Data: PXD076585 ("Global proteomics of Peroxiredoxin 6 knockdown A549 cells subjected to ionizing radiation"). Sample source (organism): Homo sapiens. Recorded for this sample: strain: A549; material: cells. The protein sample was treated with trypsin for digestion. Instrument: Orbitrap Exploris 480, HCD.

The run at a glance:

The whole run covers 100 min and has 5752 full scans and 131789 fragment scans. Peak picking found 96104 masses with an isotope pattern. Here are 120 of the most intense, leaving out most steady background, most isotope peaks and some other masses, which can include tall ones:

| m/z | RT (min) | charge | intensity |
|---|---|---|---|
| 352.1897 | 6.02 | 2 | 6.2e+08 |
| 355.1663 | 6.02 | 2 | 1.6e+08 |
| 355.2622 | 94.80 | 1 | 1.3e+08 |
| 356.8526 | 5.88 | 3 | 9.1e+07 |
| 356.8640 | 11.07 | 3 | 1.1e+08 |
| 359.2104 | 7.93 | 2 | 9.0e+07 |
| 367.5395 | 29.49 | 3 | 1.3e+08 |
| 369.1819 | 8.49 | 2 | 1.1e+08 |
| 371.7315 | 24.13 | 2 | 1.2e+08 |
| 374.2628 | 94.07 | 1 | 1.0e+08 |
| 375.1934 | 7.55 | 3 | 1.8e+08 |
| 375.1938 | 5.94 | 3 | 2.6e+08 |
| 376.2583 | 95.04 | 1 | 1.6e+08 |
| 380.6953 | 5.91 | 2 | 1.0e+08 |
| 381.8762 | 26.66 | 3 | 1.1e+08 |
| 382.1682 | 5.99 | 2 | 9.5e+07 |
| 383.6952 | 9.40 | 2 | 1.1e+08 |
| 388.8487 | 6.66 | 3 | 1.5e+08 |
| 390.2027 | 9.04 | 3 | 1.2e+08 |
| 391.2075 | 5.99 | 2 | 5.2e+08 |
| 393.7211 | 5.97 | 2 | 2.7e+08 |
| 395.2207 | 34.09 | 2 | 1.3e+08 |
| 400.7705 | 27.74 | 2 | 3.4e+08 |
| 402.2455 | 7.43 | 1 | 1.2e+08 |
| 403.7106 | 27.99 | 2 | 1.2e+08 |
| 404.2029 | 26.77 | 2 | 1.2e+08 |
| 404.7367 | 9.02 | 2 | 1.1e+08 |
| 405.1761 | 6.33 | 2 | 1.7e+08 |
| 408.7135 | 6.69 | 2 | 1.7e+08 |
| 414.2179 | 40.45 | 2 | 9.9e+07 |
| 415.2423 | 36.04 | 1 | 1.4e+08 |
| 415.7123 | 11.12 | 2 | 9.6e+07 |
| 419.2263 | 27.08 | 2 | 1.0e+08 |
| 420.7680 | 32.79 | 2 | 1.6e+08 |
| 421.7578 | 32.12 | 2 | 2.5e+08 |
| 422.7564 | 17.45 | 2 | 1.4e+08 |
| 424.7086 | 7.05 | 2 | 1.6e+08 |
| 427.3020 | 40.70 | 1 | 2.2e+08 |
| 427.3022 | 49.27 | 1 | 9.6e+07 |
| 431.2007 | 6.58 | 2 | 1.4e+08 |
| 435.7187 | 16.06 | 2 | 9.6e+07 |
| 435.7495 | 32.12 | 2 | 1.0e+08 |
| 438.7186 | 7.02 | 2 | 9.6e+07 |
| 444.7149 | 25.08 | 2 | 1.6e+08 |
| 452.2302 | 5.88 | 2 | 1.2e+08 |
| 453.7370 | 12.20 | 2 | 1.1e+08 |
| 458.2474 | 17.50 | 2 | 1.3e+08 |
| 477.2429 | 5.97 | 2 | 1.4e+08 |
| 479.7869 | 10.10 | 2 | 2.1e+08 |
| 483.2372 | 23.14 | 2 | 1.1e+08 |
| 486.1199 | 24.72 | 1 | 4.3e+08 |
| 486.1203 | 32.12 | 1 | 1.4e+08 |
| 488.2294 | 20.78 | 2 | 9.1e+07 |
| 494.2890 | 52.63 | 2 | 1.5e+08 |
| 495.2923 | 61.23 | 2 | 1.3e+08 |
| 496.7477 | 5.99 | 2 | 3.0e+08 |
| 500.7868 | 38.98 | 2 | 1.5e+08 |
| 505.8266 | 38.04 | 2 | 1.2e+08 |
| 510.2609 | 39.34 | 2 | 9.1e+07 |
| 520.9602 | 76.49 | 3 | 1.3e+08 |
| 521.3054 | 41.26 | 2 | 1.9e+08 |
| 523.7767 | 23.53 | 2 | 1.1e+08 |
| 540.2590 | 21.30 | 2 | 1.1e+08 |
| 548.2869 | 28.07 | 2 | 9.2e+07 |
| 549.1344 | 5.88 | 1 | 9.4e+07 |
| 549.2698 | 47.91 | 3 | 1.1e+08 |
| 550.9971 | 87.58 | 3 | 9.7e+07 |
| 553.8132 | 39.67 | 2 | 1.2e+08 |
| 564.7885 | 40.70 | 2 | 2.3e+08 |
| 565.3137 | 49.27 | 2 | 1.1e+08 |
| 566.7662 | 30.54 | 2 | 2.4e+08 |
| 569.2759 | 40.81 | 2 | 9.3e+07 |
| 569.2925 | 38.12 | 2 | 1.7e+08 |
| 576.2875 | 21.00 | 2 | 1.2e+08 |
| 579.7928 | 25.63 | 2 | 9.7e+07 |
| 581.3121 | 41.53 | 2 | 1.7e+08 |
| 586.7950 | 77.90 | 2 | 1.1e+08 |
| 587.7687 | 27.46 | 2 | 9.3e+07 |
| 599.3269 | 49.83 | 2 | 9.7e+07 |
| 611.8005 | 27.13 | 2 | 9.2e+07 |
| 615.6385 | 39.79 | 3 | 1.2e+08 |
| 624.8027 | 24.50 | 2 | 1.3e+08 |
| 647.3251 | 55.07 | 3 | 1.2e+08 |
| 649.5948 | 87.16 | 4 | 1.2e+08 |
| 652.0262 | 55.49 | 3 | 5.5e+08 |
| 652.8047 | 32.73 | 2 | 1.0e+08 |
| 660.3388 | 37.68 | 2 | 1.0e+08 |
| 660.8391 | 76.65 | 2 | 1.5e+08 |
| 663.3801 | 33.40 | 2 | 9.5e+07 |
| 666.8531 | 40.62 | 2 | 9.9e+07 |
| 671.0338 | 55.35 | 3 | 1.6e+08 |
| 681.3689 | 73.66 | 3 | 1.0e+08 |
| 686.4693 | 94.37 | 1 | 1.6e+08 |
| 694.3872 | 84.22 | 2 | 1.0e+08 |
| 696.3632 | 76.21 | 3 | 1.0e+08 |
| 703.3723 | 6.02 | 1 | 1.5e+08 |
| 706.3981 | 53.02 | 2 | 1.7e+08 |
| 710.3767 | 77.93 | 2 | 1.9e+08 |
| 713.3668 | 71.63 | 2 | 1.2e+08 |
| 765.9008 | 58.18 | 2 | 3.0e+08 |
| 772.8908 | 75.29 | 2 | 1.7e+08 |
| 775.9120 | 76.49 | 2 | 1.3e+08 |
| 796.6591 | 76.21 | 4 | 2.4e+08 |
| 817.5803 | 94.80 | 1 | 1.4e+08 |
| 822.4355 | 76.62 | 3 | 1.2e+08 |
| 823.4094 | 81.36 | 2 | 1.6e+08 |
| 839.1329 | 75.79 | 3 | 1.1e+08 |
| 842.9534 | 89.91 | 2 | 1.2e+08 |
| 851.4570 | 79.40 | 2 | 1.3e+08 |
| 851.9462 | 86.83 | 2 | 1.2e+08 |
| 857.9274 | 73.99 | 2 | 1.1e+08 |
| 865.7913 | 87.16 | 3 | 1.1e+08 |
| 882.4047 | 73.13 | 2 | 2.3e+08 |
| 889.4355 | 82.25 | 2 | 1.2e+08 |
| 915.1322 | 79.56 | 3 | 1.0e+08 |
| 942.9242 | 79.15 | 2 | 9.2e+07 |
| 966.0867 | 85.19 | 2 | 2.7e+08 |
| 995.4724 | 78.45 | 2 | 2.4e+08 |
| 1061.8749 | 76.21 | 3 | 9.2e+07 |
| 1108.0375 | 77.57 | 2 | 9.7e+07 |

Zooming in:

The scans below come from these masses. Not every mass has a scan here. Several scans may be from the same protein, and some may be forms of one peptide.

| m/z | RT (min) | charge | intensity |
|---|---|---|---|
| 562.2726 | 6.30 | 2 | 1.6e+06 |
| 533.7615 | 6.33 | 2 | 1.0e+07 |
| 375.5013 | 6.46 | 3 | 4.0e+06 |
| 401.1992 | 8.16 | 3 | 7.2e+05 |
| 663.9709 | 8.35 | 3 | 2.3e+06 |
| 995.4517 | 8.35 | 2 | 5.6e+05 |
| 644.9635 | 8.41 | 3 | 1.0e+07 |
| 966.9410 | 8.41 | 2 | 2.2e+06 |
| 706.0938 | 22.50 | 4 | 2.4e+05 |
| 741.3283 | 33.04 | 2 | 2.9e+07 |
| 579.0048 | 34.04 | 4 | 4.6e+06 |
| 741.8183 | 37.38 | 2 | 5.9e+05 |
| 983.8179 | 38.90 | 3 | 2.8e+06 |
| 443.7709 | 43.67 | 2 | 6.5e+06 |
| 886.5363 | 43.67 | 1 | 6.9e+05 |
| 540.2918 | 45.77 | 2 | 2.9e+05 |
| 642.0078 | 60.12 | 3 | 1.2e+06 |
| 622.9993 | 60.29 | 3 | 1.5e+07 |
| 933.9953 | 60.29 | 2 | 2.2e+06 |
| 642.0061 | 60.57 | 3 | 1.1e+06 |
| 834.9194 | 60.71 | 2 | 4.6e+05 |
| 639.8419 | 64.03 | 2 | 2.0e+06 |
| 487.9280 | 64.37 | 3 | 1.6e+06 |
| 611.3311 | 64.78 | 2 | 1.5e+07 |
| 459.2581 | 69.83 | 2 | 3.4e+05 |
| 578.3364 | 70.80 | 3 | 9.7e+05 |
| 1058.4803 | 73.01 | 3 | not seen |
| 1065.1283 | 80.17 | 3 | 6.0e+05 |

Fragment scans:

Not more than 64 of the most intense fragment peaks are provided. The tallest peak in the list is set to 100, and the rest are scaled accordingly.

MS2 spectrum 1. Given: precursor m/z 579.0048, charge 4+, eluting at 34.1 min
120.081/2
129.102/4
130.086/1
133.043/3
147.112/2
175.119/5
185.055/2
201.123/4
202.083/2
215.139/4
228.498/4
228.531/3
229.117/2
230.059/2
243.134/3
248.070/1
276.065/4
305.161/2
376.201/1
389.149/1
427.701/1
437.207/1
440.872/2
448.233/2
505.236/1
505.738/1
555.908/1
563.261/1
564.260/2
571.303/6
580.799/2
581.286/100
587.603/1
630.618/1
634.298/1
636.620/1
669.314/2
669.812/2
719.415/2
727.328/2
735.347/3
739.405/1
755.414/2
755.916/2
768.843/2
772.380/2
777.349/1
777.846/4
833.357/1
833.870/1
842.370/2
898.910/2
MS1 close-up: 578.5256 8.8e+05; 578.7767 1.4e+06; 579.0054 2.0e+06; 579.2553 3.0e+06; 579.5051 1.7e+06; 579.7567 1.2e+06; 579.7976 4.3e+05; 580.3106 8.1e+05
Fragment assignments:
175.119 → y1
276.065 → b2
133.043 → a1
735.347 → y6
669.812 → y11++ isotope
669.314 → y11++
448.233 → y3
634.298 → y5
563.261 → y4
389.149 → b3
833.357 → y14-NH3++
777.349 → y13++
427.701 → y7-H2O++
248.070 → a2
505.236 → y8++
ID: C(+57.02)DLELETN(+0.98)GRDHHTADLC(+57.02)R
Confidence: uncertain, 40%
Source protein: Protein-glutamine gamma-glutamyltransferase 2 (TGM2, P21980), if the peptide is right

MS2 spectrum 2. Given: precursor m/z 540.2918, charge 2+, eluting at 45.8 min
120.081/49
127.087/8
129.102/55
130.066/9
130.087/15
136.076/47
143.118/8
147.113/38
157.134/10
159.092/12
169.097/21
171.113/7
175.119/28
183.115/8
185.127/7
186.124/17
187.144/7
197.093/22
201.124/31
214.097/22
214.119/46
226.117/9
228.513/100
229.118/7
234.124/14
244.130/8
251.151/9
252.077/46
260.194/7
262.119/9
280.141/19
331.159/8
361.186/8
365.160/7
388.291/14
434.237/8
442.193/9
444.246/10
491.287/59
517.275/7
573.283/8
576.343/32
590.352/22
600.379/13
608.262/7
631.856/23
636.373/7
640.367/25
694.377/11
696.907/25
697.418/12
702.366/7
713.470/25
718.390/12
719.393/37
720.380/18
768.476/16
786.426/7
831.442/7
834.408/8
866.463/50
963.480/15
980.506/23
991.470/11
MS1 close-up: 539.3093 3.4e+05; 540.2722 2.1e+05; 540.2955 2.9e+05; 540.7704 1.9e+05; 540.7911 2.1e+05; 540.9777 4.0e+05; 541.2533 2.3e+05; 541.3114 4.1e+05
Fragment assignments:
129.102 → y1-H2O
866.463 → y7
120.081 → imm(F)
214.119 → b2
147.113 → y1
719.393 → y6
980.506 → y8
197.093 → b2-NH3
590.352 → y5
186.124 → a2
963.480 → y8-NH3
130.087 → y1-NH3
388.291 → y3
444.246 → int(SDKL)
331.159 → int(SDK)
361.186 → b3
702.366 → y6-NH3
260.194 → y2
ID: VNFESDKLK
Confidence: secure, 99%
Source protein: Protein-glutamine gamma-glutamyltransferase 2 (TGM2, P21980)

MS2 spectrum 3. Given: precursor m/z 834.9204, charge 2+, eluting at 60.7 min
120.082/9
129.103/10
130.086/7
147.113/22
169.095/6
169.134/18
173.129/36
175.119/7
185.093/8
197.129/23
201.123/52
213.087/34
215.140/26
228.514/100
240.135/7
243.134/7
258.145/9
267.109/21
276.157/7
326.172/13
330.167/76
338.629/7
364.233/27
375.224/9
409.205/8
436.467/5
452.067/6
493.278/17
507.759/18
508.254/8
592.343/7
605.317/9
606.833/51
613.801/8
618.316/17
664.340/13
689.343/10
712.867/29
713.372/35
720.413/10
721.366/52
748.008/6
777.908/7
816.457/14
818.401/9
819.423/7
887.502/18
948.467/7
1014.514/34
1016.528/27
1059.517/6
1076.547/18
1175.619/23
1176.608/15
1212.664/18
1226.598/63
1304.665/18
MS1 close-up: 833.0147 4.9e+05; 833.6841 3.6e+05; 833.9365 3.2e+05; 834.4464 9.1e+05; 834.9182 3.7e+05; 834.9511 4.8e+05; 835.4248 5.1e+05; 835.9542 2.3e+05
Fragment assignments:
330.167 → b3
1226.598 → y11
201.123 → b2
173.129 → a2
1014.514 → y9
147.113 → y1
507.759 → y9++
618.316 → y5
326.172 → int(IPD)
129.103 → y1-H2O
689.343 → y6
818.401 → y7
375.224 → y3
613.801 → y11++
130.086 → y1-NH3
ID: TVEIPDPVEAGE(+57.02)EVK
Confidence: favoured, 65%
Source protein: Protein-glutamine gamma-glutamyltransferase 2 (TGM2, P21980), if the peptide is right

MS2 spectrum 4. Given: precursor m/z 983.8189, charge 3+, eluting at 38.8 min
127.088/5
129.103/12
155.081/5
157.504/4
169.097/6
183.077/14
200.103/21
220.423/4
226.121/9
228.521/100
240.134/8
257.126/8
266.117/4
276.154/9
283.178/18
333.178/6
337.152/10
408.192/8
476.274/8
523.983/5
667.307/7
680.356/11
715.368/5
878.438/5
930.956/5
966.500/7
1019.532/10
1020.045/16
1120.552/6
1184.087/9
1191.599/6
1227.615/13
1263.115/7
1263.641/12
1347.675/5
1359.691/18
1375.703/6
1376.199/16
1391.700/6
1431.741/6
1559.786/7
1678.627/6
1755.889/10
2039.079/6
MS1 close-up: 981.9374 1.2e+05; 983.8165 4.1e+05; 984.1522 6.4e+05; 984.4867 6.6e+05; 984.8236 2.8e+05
Fragment assignments:
200.103 → b2
1359.691 → y13
1376.199 → y27++ isotope
183.077 → b2-NH3
1227.615 → y23++
1755.889 → y17
1019.532 → y19++
337.152 → b4-NH3
276.154 → y2
1184.087 → y22++
226.121 → int(GPA)
476.274 → y4
408.192 → b5-NH3
240.134 → int(PAA)
257.126 → b3
1263.115 → y24++
1120.552 → y10
1191.599 → y11
1375.703 → y27++
878.438 → y17++
ID: AQGPAASAEEPK(+57.02)PVEAPAANSDQTVTVKE
Confidence: outside chance, 35%
Source protein: Brain acid soluble protein 1 (BASP1, P80723), if the peptide is right

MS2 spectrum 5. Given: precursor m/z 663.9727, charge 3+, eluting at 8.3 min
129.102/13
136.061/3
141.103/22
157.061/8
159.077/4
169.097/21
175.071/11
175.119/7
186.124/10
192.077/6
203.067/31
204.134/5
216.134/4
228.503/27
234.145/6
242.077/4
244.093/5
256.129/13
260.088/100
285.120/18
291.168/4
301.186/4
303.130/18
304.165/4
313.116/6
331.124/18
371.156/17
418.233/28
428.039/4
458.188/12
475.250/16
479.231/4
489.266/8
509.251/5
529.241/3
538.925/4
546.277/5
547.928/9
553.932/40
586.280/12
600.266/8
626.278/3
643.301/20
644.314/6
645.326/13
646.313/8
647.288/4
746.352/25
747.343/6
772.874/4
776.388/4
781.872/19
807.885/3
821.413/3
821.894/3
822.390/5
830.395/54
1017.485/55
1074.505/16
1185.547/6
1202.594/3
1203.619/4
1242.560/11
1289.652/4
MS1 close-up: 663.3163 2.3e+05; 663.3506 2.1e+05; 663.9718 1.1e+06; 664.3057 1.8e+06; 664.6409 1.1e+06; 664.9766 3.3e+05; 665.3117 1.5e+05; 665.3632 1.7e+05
Fragment assignments:
260.088 → b3
1017.485 → y11
830.395 → y17++
203.067 → b2
418.233 → y4
746.352 → y15++
141.103 → int(AP-CO)
169.097 → int(AP)
781.872 → y16++
303.130 → a4
331.124 → b4
371.156 → int(PASD)
256.129 → int(PAS)
645.326 → y13++
129.102 → y1-H2O
458.188 → int(PASDS)
175.071 → a2
489.266 → y5
234.145 → y2
313.116 → b4-H2O
822.390 → y17-NH3++ isotope
509.251 → y11++
244.093 → int(DGA)
159.077 → int(AS)
242.077 → b3-H2O
772.874 → y16-H2O++
776.388 → y8
1289.652 → y13
216.134 → y2-H2O
821.894 → y17-NH3++
1202.594 → y12
ID: SDGAPASDSK(+57.02)PGSSEAAPSSK
Confidence: probable, 85%
Source protein: Brain acid soluble protein 1 (BASP1, P80723)

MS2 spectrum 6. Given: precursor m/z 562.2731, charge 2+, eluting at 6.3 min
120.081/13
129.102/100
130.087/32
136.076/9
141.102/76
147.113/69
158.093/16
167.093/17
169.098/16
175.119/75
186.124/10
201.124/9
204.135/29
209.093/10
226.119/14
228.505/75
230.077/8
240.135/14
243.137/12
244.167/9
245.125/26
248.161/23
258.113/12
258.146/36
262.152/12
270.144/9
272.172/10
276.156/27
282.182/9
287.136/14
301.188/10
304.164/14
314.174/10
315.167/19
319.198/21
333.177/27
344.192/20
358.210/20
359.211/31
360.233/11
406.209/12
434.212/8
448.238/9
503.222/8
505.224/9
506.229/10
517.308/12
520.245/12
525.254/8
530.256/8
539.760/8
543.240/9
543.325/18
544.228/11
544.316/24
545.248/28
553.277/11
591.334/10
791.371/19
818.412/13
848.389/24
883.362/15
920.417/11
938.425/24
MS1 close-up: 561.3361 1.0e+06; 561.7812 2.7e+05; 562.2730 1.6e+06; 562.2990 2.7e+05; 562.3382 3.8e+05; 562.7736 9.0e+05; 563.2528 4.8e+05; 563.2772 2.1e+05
Fragment assignments:
129.102 → y1-H2O
147.113 → y1
258.146 → y2-H2O
130.087 → y1-NH3
276.156 → y2
938.425 → y8
848.389 → b7
226.119 → b2-NH3
520.245 → b4
406.209 → b3
920.417 → y8-H2O
553.277 → precursor-H2O++
505.224 → y4
136.076 → imm(Y)
503.222 → b4-NH3
ID: K(+57.02)GYNVNDEK
Confidence: uncertain, 40%
Also possible: (+57.02)-KGYNVNDEK (outside chance, 30%)
The site of the modification is ambiguous.
Source protein: Brain acid soluble protein 1 (BASP1, P80723), if the peptide is right

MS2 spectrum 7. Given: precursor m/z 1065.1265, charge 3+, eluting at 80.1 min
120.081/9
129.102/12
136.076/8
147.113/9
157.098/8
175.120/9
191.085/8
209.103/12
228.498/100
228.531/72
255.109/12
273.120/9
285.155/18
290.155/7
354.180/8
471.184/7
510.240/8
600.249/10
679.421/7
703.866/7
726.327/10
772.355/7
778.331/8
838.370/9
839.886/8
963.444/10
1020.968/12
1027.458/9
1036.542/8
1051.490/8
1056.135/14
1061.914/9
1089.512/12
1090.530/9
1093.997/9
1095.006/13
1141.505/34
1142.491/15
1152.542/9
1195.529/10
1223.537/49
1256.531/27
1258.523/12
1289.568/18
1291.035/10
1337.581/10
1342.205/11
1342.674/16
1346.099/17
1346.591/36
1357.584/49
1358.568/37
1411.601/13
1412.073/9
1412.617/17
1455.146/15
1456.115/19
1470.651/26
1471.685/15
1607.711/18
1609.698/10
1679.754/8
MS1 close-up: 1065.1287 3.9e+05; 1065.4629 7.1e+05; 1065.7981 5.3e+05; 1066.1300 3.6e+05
Fragment assignments:
1223.537 → y21++
1357.584 → y11
1346.591 → y23++ isotope
1141.505 → y9
1256.531 → y10
1470.651 → y12
285.155 → b3
1607.711 → y13
1346.099 → y23++
1142.491 → y19-H2O++
1411.601 → y24++
255.109 → int(GQS-H2O)
129.102 → a2
209.103 → y3-NH3++
1337.581 → y23-NH3++
600.249 → b6-NH3
726.327 → y5
1093.997 → y18++
120.081 → imm(F)
1027.458 → y8
273.120 → int(GQS)
175.120 → y1
839.886 → y14++
157.098 → b2
136.076 → imm(Y)
354.180 → b4-H2O
ID: VGQSMNMGSDFDVFAHITN(+0.98)NTAEEYVC(+57.02)R
Confidence: uncertain, 55%
Also possible: VGQSMNMGSDFDVFAHITNN(+0.98)TAEEYVC(+57.02)R (uncertain, 40%)
The site of the modification is ambiguous.
Source protein: Protein-glutamine gamma-glutamyltransferase 2 (TGM2, P21980)

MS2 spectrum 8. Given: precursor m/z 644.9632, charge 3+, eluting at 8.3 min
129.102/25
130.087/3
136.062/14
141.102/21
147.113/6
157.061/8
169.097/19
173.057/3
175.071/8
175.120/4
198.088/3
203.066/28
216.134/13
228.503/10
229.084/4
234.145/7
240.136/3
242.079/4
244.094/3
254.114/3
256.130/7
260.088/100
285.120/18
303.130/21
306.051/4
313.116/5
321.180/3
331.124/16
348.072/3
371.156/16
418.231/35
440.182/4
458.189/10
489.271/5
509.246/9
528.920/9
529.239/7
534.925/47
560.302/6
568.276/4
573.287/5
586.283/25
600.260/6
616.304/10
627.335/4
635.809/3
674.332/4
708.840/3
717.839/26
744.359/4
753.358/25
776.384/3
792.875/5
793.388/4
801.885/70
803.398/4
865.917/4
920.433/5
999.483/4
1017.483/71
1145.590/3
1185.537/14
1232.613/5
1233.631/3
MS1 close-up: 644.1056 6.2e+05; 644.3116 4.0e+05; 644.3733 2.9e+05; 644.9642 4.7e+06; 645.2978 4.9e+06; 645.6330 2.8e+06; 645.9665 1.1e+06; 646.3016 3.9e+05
Against scan 5, this peptide measures about 57.03 Da lighter. The peaks in common include that scan's b3, b4, y2, y4, y5, y8, y11 and y11++. Shifted by that mass, divided by the ion's charge: scan 5's y12 to 1145.590, y13 to 1232.613, y15++ to 717.839, y16++ to 753.358, y17++ to 801.885.
Fragment assignments:
260.088 → b3
1017.483 → y11
801.885 → y17++
418.231 → y4
203.066 → b2
717.839 → y15++
129.102 → y1-H2O
586.283 → int(PASDSK)
753.358 → y16++
303.130 → a4
141.102 → int(AP-CO)
169.097 → int(AP)
371.156 → int(PASD)
331.124 → b4
216.134 → y2-H2O
458.189 → int(PASDS)
509.246 → y11++
175.071 → a2
234.145 → y2
256.130 → int(PAS)
147.113 → y1
560.302 → y6
489.271 → y5
920.433 → y10
573.287 → y12++
1232.613 → y13
792.875 → y17-H2O++
313.116 → b4-H2O
865.917 → y19++
999.483 → y11-H2O
674.332 → y14++
242.079 → b3-H2O
744.359 → y16-H2O++
240.136 → int(APA)
244.094 → int(DGA)
173.057 → int(DG)
1145.590 → y12
776.384 → y8
708.840 → y15-H2O++
130.087 → y1-NH3
321.180 → y3
ID: SDGAPASDSKPGSSEAAPSSK
Confidence: secure, 99%
Source protein: Brain acid soluble protein 1 (BASP1, P80723)

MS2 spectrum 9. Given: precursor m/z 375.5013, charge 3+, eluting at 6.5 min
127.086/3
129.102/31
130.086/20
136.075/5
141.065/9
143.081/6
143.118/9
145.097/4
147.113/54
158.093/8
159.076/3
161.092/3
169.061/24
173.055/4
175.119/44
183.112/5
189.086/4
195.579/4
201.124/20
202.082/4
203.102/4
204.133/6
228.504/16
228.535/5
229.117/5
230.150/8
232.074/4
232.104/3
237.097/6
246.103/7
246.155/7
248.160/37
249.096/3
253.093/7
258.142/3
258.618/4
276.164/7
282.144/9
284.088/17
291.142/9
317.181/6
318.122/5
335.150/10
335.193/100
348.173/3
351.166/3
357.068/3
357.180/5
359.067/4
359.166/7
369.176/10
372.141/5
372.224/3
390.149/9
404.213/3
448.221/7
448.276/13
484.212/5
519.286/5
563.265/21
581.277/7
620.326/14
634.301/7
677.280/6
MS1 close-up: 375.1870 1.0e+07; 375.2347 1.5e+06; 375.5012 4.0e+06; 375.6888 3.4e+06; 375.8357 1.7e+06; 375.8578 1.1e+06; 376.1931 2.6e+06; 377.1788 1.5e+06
Fragment assignments:
175.119 → y1
563.265 → y4
335.150 → y2
390.149 → b3
158.093 → y1-NH3
253.093 → b2
246.103 → b4++
359.166 → y6-H2O++
634.301 → y5
237.097 → b4-H2O++
372.141 → b3-H2O
318.122 → y2-NH3
195.579 → b3++
ID: DHHTADLC(+57.02)R
Confidence: secure, 99%
Source protein: Protein-glutamine gamma-glutamyltransferase 2 (TGM2, P21980)

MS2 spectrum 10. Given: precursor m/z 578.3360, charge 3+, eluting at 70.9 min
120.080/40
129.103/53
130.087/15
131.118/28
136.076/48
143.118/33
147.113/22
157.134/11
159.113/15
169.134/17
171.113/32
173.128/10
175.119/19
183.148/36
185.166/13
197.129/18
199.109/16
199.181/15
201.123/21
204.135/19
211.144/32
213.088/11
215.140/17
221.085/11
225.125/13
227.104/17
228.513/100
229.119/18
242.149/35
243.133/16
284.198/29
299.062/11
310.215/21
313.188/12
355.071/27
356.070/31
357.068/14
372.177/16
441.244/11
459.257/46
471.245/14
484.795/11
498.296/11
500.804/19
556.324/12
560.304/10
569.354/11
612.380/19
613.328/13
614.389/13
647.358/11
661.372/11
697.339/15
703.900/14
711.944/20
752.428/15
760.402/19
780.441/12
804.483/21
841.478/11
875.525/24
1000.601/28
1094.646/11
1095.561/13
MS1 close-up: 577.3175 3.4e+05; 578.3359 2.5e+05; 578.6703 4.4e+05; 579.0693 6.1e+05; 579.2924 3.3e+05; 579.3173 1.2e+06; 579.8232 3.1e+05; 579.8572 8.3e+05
Fragment assignments: no ion series assigned
ID: no confident match

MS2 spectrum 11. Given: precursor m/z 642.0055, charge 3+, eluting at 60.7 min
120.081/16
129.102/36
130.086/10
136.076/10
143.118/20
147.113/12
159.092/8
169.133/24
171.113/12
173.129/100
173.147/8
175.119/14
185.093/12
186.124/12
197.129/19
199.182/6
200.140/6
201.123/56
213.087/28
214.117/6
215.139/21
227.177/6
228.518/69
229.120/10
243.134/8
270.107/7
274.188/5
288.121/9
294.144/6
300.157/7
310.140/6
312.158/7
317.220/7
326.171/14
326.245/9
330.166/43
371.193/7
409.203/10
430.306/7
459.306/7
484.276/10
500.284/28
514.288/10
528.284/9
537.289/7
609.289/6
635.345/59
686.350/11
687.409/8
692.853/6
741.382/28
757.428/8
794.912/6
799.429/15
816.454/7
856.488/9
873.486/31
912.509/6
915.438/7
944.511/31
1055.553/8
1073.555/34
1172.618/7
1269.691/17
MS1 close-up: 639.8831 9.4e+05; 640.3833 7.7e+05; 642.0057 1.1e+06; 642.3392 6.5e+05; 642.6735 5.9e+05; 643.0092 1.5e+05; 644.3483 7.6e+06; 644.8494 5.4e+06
Fragment assignments:
173.129 → a2
635.345 → y11++
201.123 → b2
330.166 → b3
1073.555 → y9
873.486 → y7
944.511 → y8
741.382 → y13++
213.087 → int(PD)
169.133 → int(PV-CO)
215.139 → int(EI-CO)
197.129 → int(PV)
1269.691 → y11
799.429 → y6-NH3
175.119 → y1
326.171 → int(IPD)
185.093 → int(PD-CO)
229.120 → int(VE)
528.284 → y9-H2O++
243.134 → int(EI)
687.409 → y5
1055.553 → y9-H2O
816.454 → y6
459.306 → y3
312.158 → b3-H2O
1172.618 → y10
300.157 → int(VEA)
537.289 → y9++
609.289 → int(PDPVEA)
692.853 → y12++
310.140 → int(PDP)
274.188 → y2
ID: TVEIPDPVEAGEEVK(+57.02)VR
Confidence: probable, 85%
Source protein: Protein-glutamine gamma-glutamyltransferase 2 (TGM2, P21980)

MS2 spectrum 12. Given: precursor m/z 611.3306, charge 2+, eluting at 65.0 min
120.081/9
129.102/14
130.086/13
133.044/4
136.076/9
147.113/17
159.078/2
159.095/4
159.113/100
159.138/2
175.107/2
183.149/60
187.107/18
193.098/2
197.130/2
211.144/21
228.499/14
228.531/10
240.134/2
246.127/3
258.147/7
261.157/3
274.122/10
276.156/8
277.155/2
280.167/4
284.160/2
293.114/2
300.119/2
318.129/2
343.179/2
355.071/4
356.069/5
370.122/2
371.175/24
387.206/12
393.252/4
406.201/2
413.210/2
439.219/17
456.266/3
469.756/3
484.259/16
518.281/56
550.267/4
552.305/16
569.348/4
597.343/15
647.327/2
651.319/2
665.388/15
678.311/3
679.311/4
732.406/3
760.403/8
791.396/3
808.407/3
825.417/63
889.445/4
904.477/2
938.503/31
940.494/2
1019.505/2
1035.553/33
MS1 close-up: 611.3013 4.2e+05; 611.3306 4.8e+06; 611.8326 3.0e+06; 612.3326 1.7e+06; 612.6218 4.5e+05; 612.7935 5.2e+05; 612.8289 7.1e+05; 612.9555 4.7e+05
Fragment assignments:
159.113 → a2
825.417 → y6
183.149 → int(PL-CO)
518.281 → y8++
1035.553 → y8
938.503 → y7
371.175 → int(PLC(+57.02))
211.144 → int(PL)
187.107 → b2
147.113 → y1
439.219 → y3
484.259 → int(PLC(+57.02)I)
552.305 → y4
597.343 → int(PLC(+57.02)IL)
665.388 → y5
129.102 → y1-H2O
130.086 → y1-NH3
387.206 → int(LC(+57.02)I)
274.122 → int(LC(+57.02))
136.076 → imm(Y)
276.156 → y2
760.403 → int(PLC(+57.02)ILY)
258.147 → y2-H2O
133.044 → imm(C(cam))
550.267 → int(C(+57.02)ILY)
469.756 → y7++
246.127 → int(LC(+57.02)-CO)
277.155 → int(LY)
293.114 → int(YE)
197.130 → int(VP)
284.160 → b3
413.210 → y6++
ID: SVPLC(+57.02)ILYEK
Confidence: secure, 99%
Source protein: Protein-glutamine gamma-glutamyltransferase 2 (TGM2, P21980)

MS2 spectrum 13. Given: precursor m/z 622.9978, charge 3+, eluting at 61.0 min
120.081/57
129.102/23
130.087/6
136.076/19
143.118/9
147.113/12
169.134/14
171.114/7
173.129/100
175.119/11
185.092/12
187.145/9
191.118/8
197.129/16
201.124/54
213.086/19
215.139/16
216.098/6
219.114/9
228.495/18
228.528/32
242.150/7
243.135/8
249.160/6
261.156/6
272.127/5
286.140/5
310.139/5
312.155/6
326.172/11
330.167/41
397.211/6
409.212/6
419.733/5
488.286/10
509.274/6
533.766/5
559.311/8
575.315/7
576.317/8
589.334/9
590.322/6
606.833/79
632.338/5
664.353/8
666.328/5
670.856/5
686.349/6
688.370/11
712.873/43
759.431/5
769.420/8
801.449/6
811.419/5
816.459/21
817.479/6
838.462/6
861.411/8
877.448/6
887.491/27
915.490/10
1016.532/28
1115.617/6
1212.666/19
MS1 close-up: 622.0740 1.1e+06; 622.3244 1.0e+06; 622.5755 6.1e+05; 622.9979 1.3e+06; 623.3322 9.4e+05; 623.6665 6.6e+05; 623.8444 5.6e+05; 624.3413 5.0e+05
Relative to scan 11, the neutral mass is about 57.02 Da lighter. Shared peaks include that scan's b2, b3 and y1. Shifted by that mass: that scan's y6 to 759.431, y7 to 816.459, y8 to 887.491, y9 to 1016.532, y10 to 1115.617.
Fragment assignments:
173.129 → a2
606.833 → y11++
201.124 → b2
712.873 → y13++
330.167 → b3
1016.532 → y9
887.491 → y8
816.459 → y7
213.086 → int(PD)
1212.666 → y11
197.129 → int(PV)
215.139 → int(EI-CO)
169.134 → int(PV-CO)
185.092 → int(PD-CO)
175.119 → y1
326.172 → int(IPD)
664.353 → y12++
243.135 → int(EI)
769.420 → y14++
312.155 → b3-H2O
1115.617 → y10
397.211 → int(PVEA)
310.139 → int(PDP)
759.431 → y6
ID: TVEIPDPVEAGEEVKVR
Confidence: secure, 99%
Source protein: Protein-glutamine gamma-glutamyltransferase 2 (TGM2, P21980)
Likely co-fragmented peptide: AFINLEAAGVGGK, charge 2, m/z 623.85; its peaks: y1 147.113, b2 219.114, y3 261.156, y6 488.286, b6 688.370, y9 801.449, y10 915.490

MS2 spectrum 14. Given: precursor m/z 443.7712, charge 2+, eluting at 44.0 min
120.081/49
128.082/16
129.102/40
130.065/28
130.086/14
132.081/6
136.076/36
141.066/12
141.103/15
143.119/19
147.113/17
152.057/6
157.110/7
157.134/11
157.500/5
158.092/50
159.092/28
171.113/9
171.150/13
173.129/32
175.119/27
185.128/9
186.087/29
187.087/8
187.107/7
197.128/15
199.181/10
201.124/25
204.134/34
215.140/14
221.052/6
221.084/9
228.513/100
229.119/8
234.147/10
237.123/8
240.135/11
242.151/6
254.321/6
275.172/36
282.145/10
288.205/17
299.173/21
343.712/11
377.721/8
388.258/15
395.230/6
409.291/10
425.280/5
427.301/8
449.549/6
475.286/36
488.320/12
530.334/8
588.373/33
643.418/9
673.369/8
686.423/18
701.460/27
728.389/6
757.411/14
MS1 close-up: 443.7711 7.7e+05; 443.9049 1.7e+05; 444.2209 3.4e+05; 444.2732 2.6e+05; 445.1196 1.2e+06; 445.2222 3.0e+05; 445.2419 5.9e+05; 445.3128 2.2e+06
Fragment assignments:
158.092 → a2
129.102 → y1-H2O
475.286 → y4
275.172 → y2
588.373 → y5
186.087 → b2
701.460 → y6
299.173 → b3
147.113 → y1
388.258 → y3
130.086 → y1-NH3
282.145 → b3-NH3
395.230 → b4-NH3
ID: QGLLSLQK
Confidence: secure, 99%
Source protein: Gamma-tubulin complex component 2 (TUBGCP2, Q9BSJ2)

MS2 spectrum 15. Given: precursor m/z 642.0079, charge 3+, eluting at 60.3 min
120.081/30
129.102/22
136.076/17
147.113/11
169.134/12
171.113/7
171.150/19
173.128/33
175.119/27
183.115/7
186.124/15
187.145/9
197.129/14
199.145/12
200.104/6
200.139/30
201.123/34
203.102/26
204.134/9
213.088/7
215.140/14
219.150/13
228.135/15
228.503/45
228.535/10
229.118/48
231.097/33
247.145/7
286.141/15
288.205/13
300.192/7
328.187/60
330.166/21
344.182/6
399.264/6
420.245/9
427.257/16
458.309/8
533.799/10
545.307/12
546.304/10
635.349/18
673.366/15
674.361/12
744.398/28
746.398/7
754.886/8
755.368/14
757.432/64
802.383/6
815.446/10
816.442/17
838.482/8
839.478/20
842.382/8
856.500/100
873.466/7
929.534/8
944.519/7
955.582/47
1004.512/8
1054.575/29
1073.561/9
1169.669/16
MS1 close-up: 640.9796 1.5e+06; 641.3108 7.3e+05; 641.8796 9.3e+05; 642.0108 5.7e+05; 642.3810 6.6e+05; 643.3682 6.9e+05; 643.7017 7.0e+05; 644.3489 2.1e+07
Fragment assignments:
201.123 → b2
173.128 → a2
175.119 → y1
330.166 → b3
635.349 → y11++
816.442 → y6
1073.561 → y9
873.466 → y7
183.115 → b2-H2O
944.519 → y8
ID: TVEIPDPVEAGEEVK(+57.02)VR
Confidence: uncertain, 40%
Also possible: TVEIPDPVEAGE(+57.02)EVKVR (outside chance, 15%); TVEIPDPVEAGEE(+57.02)VKVR (outside chance, 15%)
The site of the modification is ambiguous.
Source protein: Protein-glutamine gamma-glutamyltransferase 2 (TGM2, P21980), if the peptide is right

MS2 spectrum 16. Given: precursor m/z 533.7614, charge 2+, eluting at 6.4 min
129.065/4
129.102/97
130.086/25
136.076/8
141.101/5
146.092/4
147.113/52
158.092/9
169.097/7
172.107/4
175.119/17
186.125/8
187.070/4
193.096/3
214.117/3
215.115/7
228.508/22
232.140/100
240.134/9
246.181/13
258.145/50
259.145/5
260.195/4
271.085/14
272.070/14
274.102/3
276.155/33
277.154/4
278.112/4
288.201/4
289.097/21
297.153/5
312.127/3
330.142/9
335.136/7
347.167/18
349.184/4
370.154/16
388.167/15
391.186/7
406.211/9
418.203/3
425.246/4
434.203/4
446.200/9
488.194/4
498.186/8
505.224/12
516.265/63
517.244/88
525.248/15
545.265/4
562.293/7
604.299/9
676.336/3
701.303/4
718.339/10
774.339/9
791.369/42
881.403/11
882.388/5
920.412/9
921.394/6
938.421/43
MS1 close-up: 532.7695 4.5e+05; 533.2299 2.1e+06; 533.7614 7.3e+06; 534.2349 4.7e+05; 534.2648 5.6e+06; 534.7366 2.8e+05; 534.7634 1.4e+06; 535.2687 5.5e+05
Fragment assignments:
129.102 → y1-H2O
147.113 → y1
258.145 → y2-H2O
938.421 → y8
791.369 → b7
276.155 → y2
130.086 → y1-NH3
525.248 → precursor-NH3++
505.224 → y4
881.403 → y7
718.339 → y6
774.339 → b7-NH3
446.200 → b4-NH3
604.299 → y5
920.412 → b8
136.076 → imm(Y)
186.125 → b2
169.097 → b2-NH3
335.136 → int(GYN)
391.186 → y3
562.293 → b5
921.394 → y8-NH3
488.194 → y4-NH3
349.184 → b3
701.303 → y6-NH3
545.265 → b5-NH3
434.203 → int(GYNV)
676.336 → b6
ID: KGYNVNDEK
Confidence: secure, 99%
Source protein: Brain acid soluble protein 1 (BASP1, P80723)

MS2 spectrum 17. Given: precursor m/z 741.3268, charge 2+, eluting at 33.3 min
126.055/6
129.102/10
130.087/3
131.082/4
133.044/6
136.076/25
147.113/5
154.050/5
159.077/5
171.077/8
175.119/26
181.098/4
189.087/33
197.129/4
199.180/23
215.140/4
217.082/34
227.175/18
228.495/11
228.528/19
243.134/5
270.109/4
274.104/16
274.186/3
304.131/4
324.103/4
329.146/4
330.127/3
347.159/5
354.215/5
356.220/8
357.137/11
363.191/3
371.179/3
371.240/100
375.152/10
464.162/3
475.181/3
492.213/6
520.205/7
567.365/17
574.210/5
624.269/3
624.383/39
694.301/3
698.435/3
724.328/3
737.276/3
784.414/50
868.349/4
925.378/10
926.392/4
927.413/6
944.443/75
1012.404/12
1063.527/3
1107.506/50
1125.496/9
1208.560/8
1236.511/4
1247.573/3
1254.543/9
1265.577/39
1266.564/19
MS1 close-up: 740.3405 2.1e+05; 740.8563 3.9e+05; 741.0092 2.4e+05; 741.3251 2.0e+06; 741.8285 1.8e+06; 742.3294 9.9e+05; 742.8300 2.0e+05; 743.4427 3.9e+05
Fragment assignments:
371.240 → y3
944.443 → y8
784.414 → y7
1107.506 → y9
624.383 → y6
1265.577 → y11
217.082 → b2
189.087 → a2
175.119 → y1
136.076 → imm(Y)
567.365 → y5
274.104 → b3
357.137 → b4-H2O
375.152 → b4
1208.560 → y10
520.205 → b5-H2O
133.044 → imm(C(cam))
927.413 → y8-NH3
159.077 → int(GT)
354.215 → y3-NH3
347.159 → a4
197.129 → int(PV)
131.082 → int(GT-CO)
324.103 → int(YC(+57.02))
274.186 → y2
1247.573 → y11-H2O
ID: SEGTYC(+57.02)C(+57.02)GPVPVR
Confidence: secure, 99%
Source protein: Protein-glutamine gamma-glutamyltransferase 2 (TGM2, P21980)

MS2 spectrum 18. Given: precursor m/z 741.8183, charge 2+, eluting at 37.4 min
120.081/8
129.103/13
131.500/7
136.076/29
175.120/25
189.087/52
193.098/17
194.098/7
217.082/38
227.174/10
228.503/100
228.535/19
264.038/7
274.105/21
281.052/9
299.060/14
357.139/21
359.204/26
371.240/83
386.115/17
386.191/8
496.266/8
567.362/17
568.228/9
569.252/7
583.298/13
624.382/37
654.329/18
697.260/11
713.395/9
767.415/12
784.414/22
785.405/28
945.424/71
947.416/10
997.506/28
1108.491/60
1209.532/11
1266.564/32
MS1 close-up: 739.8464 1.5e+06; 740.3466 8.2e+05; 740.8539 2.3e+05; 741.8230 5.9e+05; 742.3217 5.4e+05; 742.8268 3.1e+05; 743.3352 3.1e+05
Fragment assignments: no ion series assigned
ID: no peptide assigned

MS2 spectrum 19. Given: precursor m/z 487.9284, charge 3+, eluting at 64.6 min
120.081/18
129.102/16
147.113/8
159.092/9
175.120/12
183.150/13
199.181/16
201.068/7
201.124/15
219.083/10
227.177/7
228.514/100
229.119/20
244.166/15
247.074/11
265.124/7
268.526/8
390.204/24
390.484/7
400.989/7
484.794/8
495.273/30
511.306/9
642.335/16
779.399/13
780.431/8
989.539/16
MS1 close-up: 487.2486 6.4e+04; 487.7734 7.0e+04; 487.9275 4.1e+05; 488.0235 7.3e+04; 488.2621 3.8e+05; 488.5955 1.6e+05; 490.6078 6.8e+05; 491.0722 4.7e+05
Fragment assignments:
495.273 → y8++
390.204 → y6++
989.539 → y8
642.335 → y5
129.102 → y1-H2O
779.399 → y6
247.074 → b2
219.083 → a2
511.306 → y4
147.113 → y1
ID: MDLLPLHMGLH(+57.02)K
Confidence: uncertain, 60%
Also possible: MDLLPLHM(+57.02)GLHK (outside chance, 10%)
The site of the modification is ambiguous.
Source protein: Protein-glutamine gamma-glutamyltransferase 2 (TGM2, P21980), if the peptide is right

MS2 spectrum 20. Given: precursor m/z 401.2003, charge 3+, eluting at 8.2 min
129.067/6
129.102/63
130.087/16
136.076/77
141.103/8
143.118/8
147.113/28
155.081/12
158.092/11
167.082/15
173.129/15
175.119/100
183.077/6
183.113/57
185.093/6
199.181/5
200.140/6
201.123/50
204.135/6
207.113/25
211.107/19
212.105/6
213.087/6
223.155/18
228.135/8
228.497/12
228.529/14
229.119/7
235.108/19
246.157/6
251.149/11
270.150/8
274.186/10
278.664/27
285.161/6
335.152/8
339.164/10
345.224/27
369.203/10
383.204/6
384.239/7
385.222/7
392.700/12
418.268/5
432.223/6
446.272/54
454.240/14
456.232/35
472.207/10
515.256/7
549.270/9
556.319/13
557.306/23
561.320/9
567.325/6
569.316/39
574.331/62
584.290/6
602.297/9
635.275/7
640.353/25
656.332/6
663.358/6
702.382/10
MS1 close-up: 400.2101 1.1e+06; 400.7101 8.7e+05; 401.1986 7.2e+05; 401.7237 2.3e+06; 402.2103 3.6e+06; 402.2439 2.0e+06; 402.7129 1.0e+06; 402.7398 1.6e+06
Fragment assignments:
175.119 → y1
136.076 → imm(Y)
454.240 → b4
158.092 → y1-NH3
472.207 → y3
335.152 → y2
635.275 → y4
567.325 → b5
ID: RPAEIYHC(+57.02)R
Confidence: secure, 99%
Source protein: Large ribosomal subunit protein uL22m (MRPL22, Q9NWU5)

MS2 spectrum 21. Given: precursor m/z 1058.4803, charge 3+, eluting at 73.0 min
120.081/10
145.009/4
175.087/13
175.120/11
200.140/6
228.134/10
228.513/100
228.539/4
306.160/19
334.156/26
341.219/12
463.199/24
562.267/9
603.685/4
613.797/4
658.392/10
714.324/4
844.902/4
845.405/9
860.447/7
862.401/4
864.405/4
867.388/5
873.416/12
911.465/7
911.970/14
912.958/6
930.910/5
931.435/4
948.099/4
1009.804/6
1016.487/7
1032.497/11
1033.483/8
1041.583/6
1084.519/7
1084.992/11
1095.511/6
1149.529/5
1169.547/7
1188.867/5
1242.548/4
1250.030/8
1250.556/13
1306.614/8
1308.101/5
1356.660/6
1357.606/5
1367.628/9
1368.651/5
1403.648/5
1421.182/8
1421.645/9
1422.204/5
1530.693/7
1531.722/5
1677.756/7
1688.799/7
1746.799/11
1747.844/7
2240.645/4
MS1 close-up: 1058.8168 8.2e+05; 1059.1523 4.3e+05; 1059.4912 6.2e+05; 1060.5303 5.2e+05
Fragment assignments:
334.156 → b2
463.199 → b3
306.160 → a2
1032.497 → y9
175.120 → y1
658.392 → y5
120.081 → imm(F)
562.267 → b4
1306.614 → y23++
860.447 → y7
1688.799 → y15
1169.547 → y10
1084.519 → y19++
930.910 → y16++
844.902 → y15++
ID: FWEVISDEHGID(+57.02)PTGTYHGDSDLQLER
Confidence: outside chance, 15%
Also possible: FWEVISDEH(+57.02)GIDPTGTYHGDSDLQLER (outside chance, 10%); FWEVISDEHGIDPTGTYH(+57.02)GDSDLQLER (outside chance, 5%)
The site of the modification is ambiguous.
Source protein: Tubulin beta-4B chain (TUBB4B, P68371) (or a close relative), if the peptide is right

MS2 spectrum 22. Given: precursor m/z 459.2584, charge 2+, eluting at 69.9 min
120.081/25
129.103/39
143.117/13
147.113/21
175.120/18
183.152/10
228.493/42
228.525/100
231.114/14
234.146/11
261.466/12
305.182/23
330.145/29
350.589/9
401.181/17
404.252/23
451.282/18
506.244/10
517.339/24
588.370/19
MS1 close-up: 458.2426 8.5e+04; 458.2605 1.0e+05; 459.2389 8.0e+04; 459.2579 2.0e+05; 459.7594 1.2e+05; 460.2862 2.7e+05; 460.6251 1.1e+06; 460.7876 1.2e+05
Fragment assignments:
129.103 → y1-H2O
330.145 → b3
120.081 → imm(F)
517.339 → y5
305.182 → y3
404.252 → y4
147.113 → y1
588.370 → y6
401.181 → b4
231.114 → a2
234.146 → y2
ID: (-17.03)-QFAALVASK
Confidence: secure, 99%
Source protein: 26S proteasome non-ATPase regulatory subunit 1 (PSMD1, Q99460)

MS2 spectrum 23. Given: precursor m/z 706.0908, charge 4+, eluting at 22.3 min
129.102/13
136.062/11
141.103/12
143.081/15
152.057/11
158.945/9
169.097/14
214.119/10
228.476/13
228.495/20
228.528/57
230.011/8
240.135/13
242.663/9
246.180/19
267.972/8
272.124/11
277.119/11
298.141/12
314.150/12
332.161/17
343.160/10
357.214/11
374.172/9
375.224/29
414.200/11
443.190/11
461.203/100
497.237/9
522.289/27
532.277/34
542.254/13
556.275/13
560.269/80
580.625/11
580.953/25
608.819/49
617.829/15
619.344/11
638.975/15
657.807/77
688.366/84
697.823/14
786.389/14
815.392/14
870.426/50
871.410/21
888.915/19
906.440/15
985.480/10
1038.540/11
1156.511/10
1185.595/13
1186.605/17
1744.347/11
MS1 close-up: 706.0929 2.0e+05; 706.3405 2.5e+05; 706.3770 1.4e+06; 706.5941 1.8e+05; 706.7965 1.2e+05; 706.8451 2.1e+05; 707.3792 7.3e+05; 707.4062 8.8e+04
Fragment assignments: no ion series assigned
ID: unknown

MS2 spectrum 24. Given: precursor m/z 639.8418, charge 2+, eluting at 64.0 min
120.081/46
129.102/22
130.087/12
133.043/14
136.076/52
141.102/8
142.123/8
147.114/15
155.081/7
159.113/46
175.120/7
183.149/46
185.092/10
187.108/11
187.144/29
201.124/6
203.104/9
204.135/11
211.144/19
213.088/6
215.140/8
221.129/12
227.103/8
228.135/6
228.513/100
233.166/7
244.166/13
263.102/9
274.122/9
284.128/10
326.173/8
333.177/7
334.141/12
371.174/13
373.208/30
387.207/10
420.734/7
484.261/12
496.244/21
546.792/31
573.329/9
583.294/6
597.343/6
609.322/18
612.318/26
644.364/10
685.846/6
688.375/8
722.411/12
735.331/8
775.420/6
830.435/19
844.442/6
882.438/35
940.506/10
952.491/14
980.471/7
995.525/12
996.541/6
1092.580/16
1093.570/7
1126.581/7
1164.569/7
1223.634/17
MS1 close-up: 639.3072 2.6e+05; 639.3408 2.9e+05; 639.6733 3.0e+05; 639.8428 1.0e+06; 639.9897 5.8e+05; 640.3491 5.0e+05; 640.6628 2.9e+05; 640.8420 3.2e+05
Relative to scan 12, this peptide measures about 57.02 Da heavier. The peaks in common include scan 12's b2 and y1. Moved by the same mass: that scan's y2 to 333.177, y3 to 496.244, y4 to 609.322, y5 to 722.411, y6 to 882.438.
Fragment assignments:
136.076 → imm(Y)
159.113 → a2
882.438 → y6
546.792 → y8++
129.102 → y1-H2O
496.244 → y3
609.322 → y4
1092.580 → y8
147.114 → y1
133.043 → imm(C(cam))
371.174 → int(PLC(+57.02))
995.525 → y7
130.087 → y1-NH3
484.261 → int(PLC(+57.02)I)
722.411 → y5
187.108 → b2
387.207 → int(LC(+57.02)I)
333.177 → y2
597.343 → int(PLC(+57.02)IL)
ID: SVPLC(+57.02)ILYE(+57.02)K
Confidence: favoured, 75%
Source protein: Protein-glutamine gamma-glutamyltransferase 2 (TGM2, P21980), if the peptide is right

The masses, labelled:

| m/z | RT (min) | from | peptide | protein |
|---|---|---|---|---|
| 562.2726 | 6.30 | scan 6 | K(+57.02)GYNVNDEK (only a guess) | BASP1, if the peptide is right |
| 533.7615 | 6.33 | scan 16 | KGYNVNDEK | BASP1 |
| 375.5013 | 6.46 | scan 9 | DHHTADLC(+57.02)R | TGM2 |
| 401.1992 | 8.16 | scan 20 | RPAEIYHC(+57.02)R | MRPL22 |
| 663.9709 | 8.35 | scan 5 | SDGAPASDSK(+57.02)PGSSEAAPSSK | BASP1 |
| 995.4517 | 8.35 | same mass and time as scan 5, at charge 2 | SDGAPASDSK(+57.02)PGSSEAAPSSK | BASP1 |
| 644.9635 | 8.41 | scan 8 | SDGAPASDSKPGSSEAAPSSK | BASP1 |
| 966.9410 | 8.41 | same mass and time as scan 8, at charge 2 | SDGAPASDSKPGSSEAAPSSK | BASP1 |
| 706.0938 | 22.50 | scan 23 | no label | - |
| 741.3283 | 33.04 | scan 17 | SEGTYC(+57.02)C(+57.02)GPVPVR | TGM2 |
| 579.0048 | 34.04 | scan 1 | C(+57.02)DLELETN(+0.98)GRDHHTADLC(+57.02)R (only a guess) | TGM2, if the peptide is right |
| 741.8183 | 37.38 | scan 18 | no label | - |
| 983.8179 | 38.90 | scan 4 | AQGPAASAEEPK(+57.02)PVEAPAANSDQTVTVKE (only a guess) | BASP1, if the peptide is right |
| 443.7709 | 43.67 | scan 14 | QGLLSLQK | TUBGCP2 |
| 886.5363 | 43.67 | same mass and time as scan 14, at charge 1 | QGLLSLQK | TUBGCP2 |
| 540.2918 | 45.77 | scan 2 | VNFESDKLK | TGM2 |
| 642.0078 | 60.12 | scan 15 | TVEIPDPVEAGEEVK(+57.02)VR (only a guess) | TGM2, if the peptide is right |
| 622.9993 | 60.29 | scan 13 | TVEIPDPVEAGEEVKVR | TGM2 |
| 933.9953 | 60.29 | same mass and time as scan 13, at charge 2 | TVEIPDPVEAGEEVKVR | TGM2 |
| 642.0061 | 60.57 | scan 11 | TVEIPDPVEAGEEVK(+57.02)VR | TGM2 |
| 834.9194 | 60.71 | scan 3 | TVEIPDPVEAGE(+57.02)EVK (uncertain) | TGM2, if the peptide is right |
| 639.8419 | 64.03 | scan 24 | SVPLC(+57.02)ILYE(+57.02)K (uncertain) | TGM2, if the peptide is right |
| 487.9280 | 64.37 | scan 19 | MDLLPLHMGLH(+57.02)K (uncertain) | TGM2, if the peptide is right |
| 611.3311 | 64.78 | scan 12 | SVPLC(+57.02)ILYEK | TGM2 |
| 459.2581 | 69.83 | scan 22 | (-17.03)-QFAALVASK | PSMD1 |
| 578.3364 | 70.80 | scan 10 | no label | - |
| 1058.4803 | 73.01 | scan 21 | FWEVISDEHGID(+57.02)PTGTYHGDSDLQLER (only a guess) | TUBB4B (or a close relative), if the peptide is right |
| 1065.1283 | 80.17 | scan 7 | VGQSMNMGSDFDVFAHITN(+0.98)NTAEEYVC(+57.02)R (site uncertain) | TGM2 |

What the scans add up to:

- Scans 2, 7, 9, 11, 12, 13 and 17: 6 peptides of Protein-glutamine gamma-glutamyltransferase 2 (TGM2, P21980). These scans cover residues 20-28, 365-377, 479-506, 541-550, 635-651 and 666-674 of its 687 residues. Scans 1, 3, 15, 19 and 24 may belong here too.
- Scans 5, 8 and 16: 2 peptides of Brain acid soluble protein 1 (BASP1, P80723). These scans cover residues 10-18 and 164-184 of its 227 residues. Scans 4 and 6 may belong here too.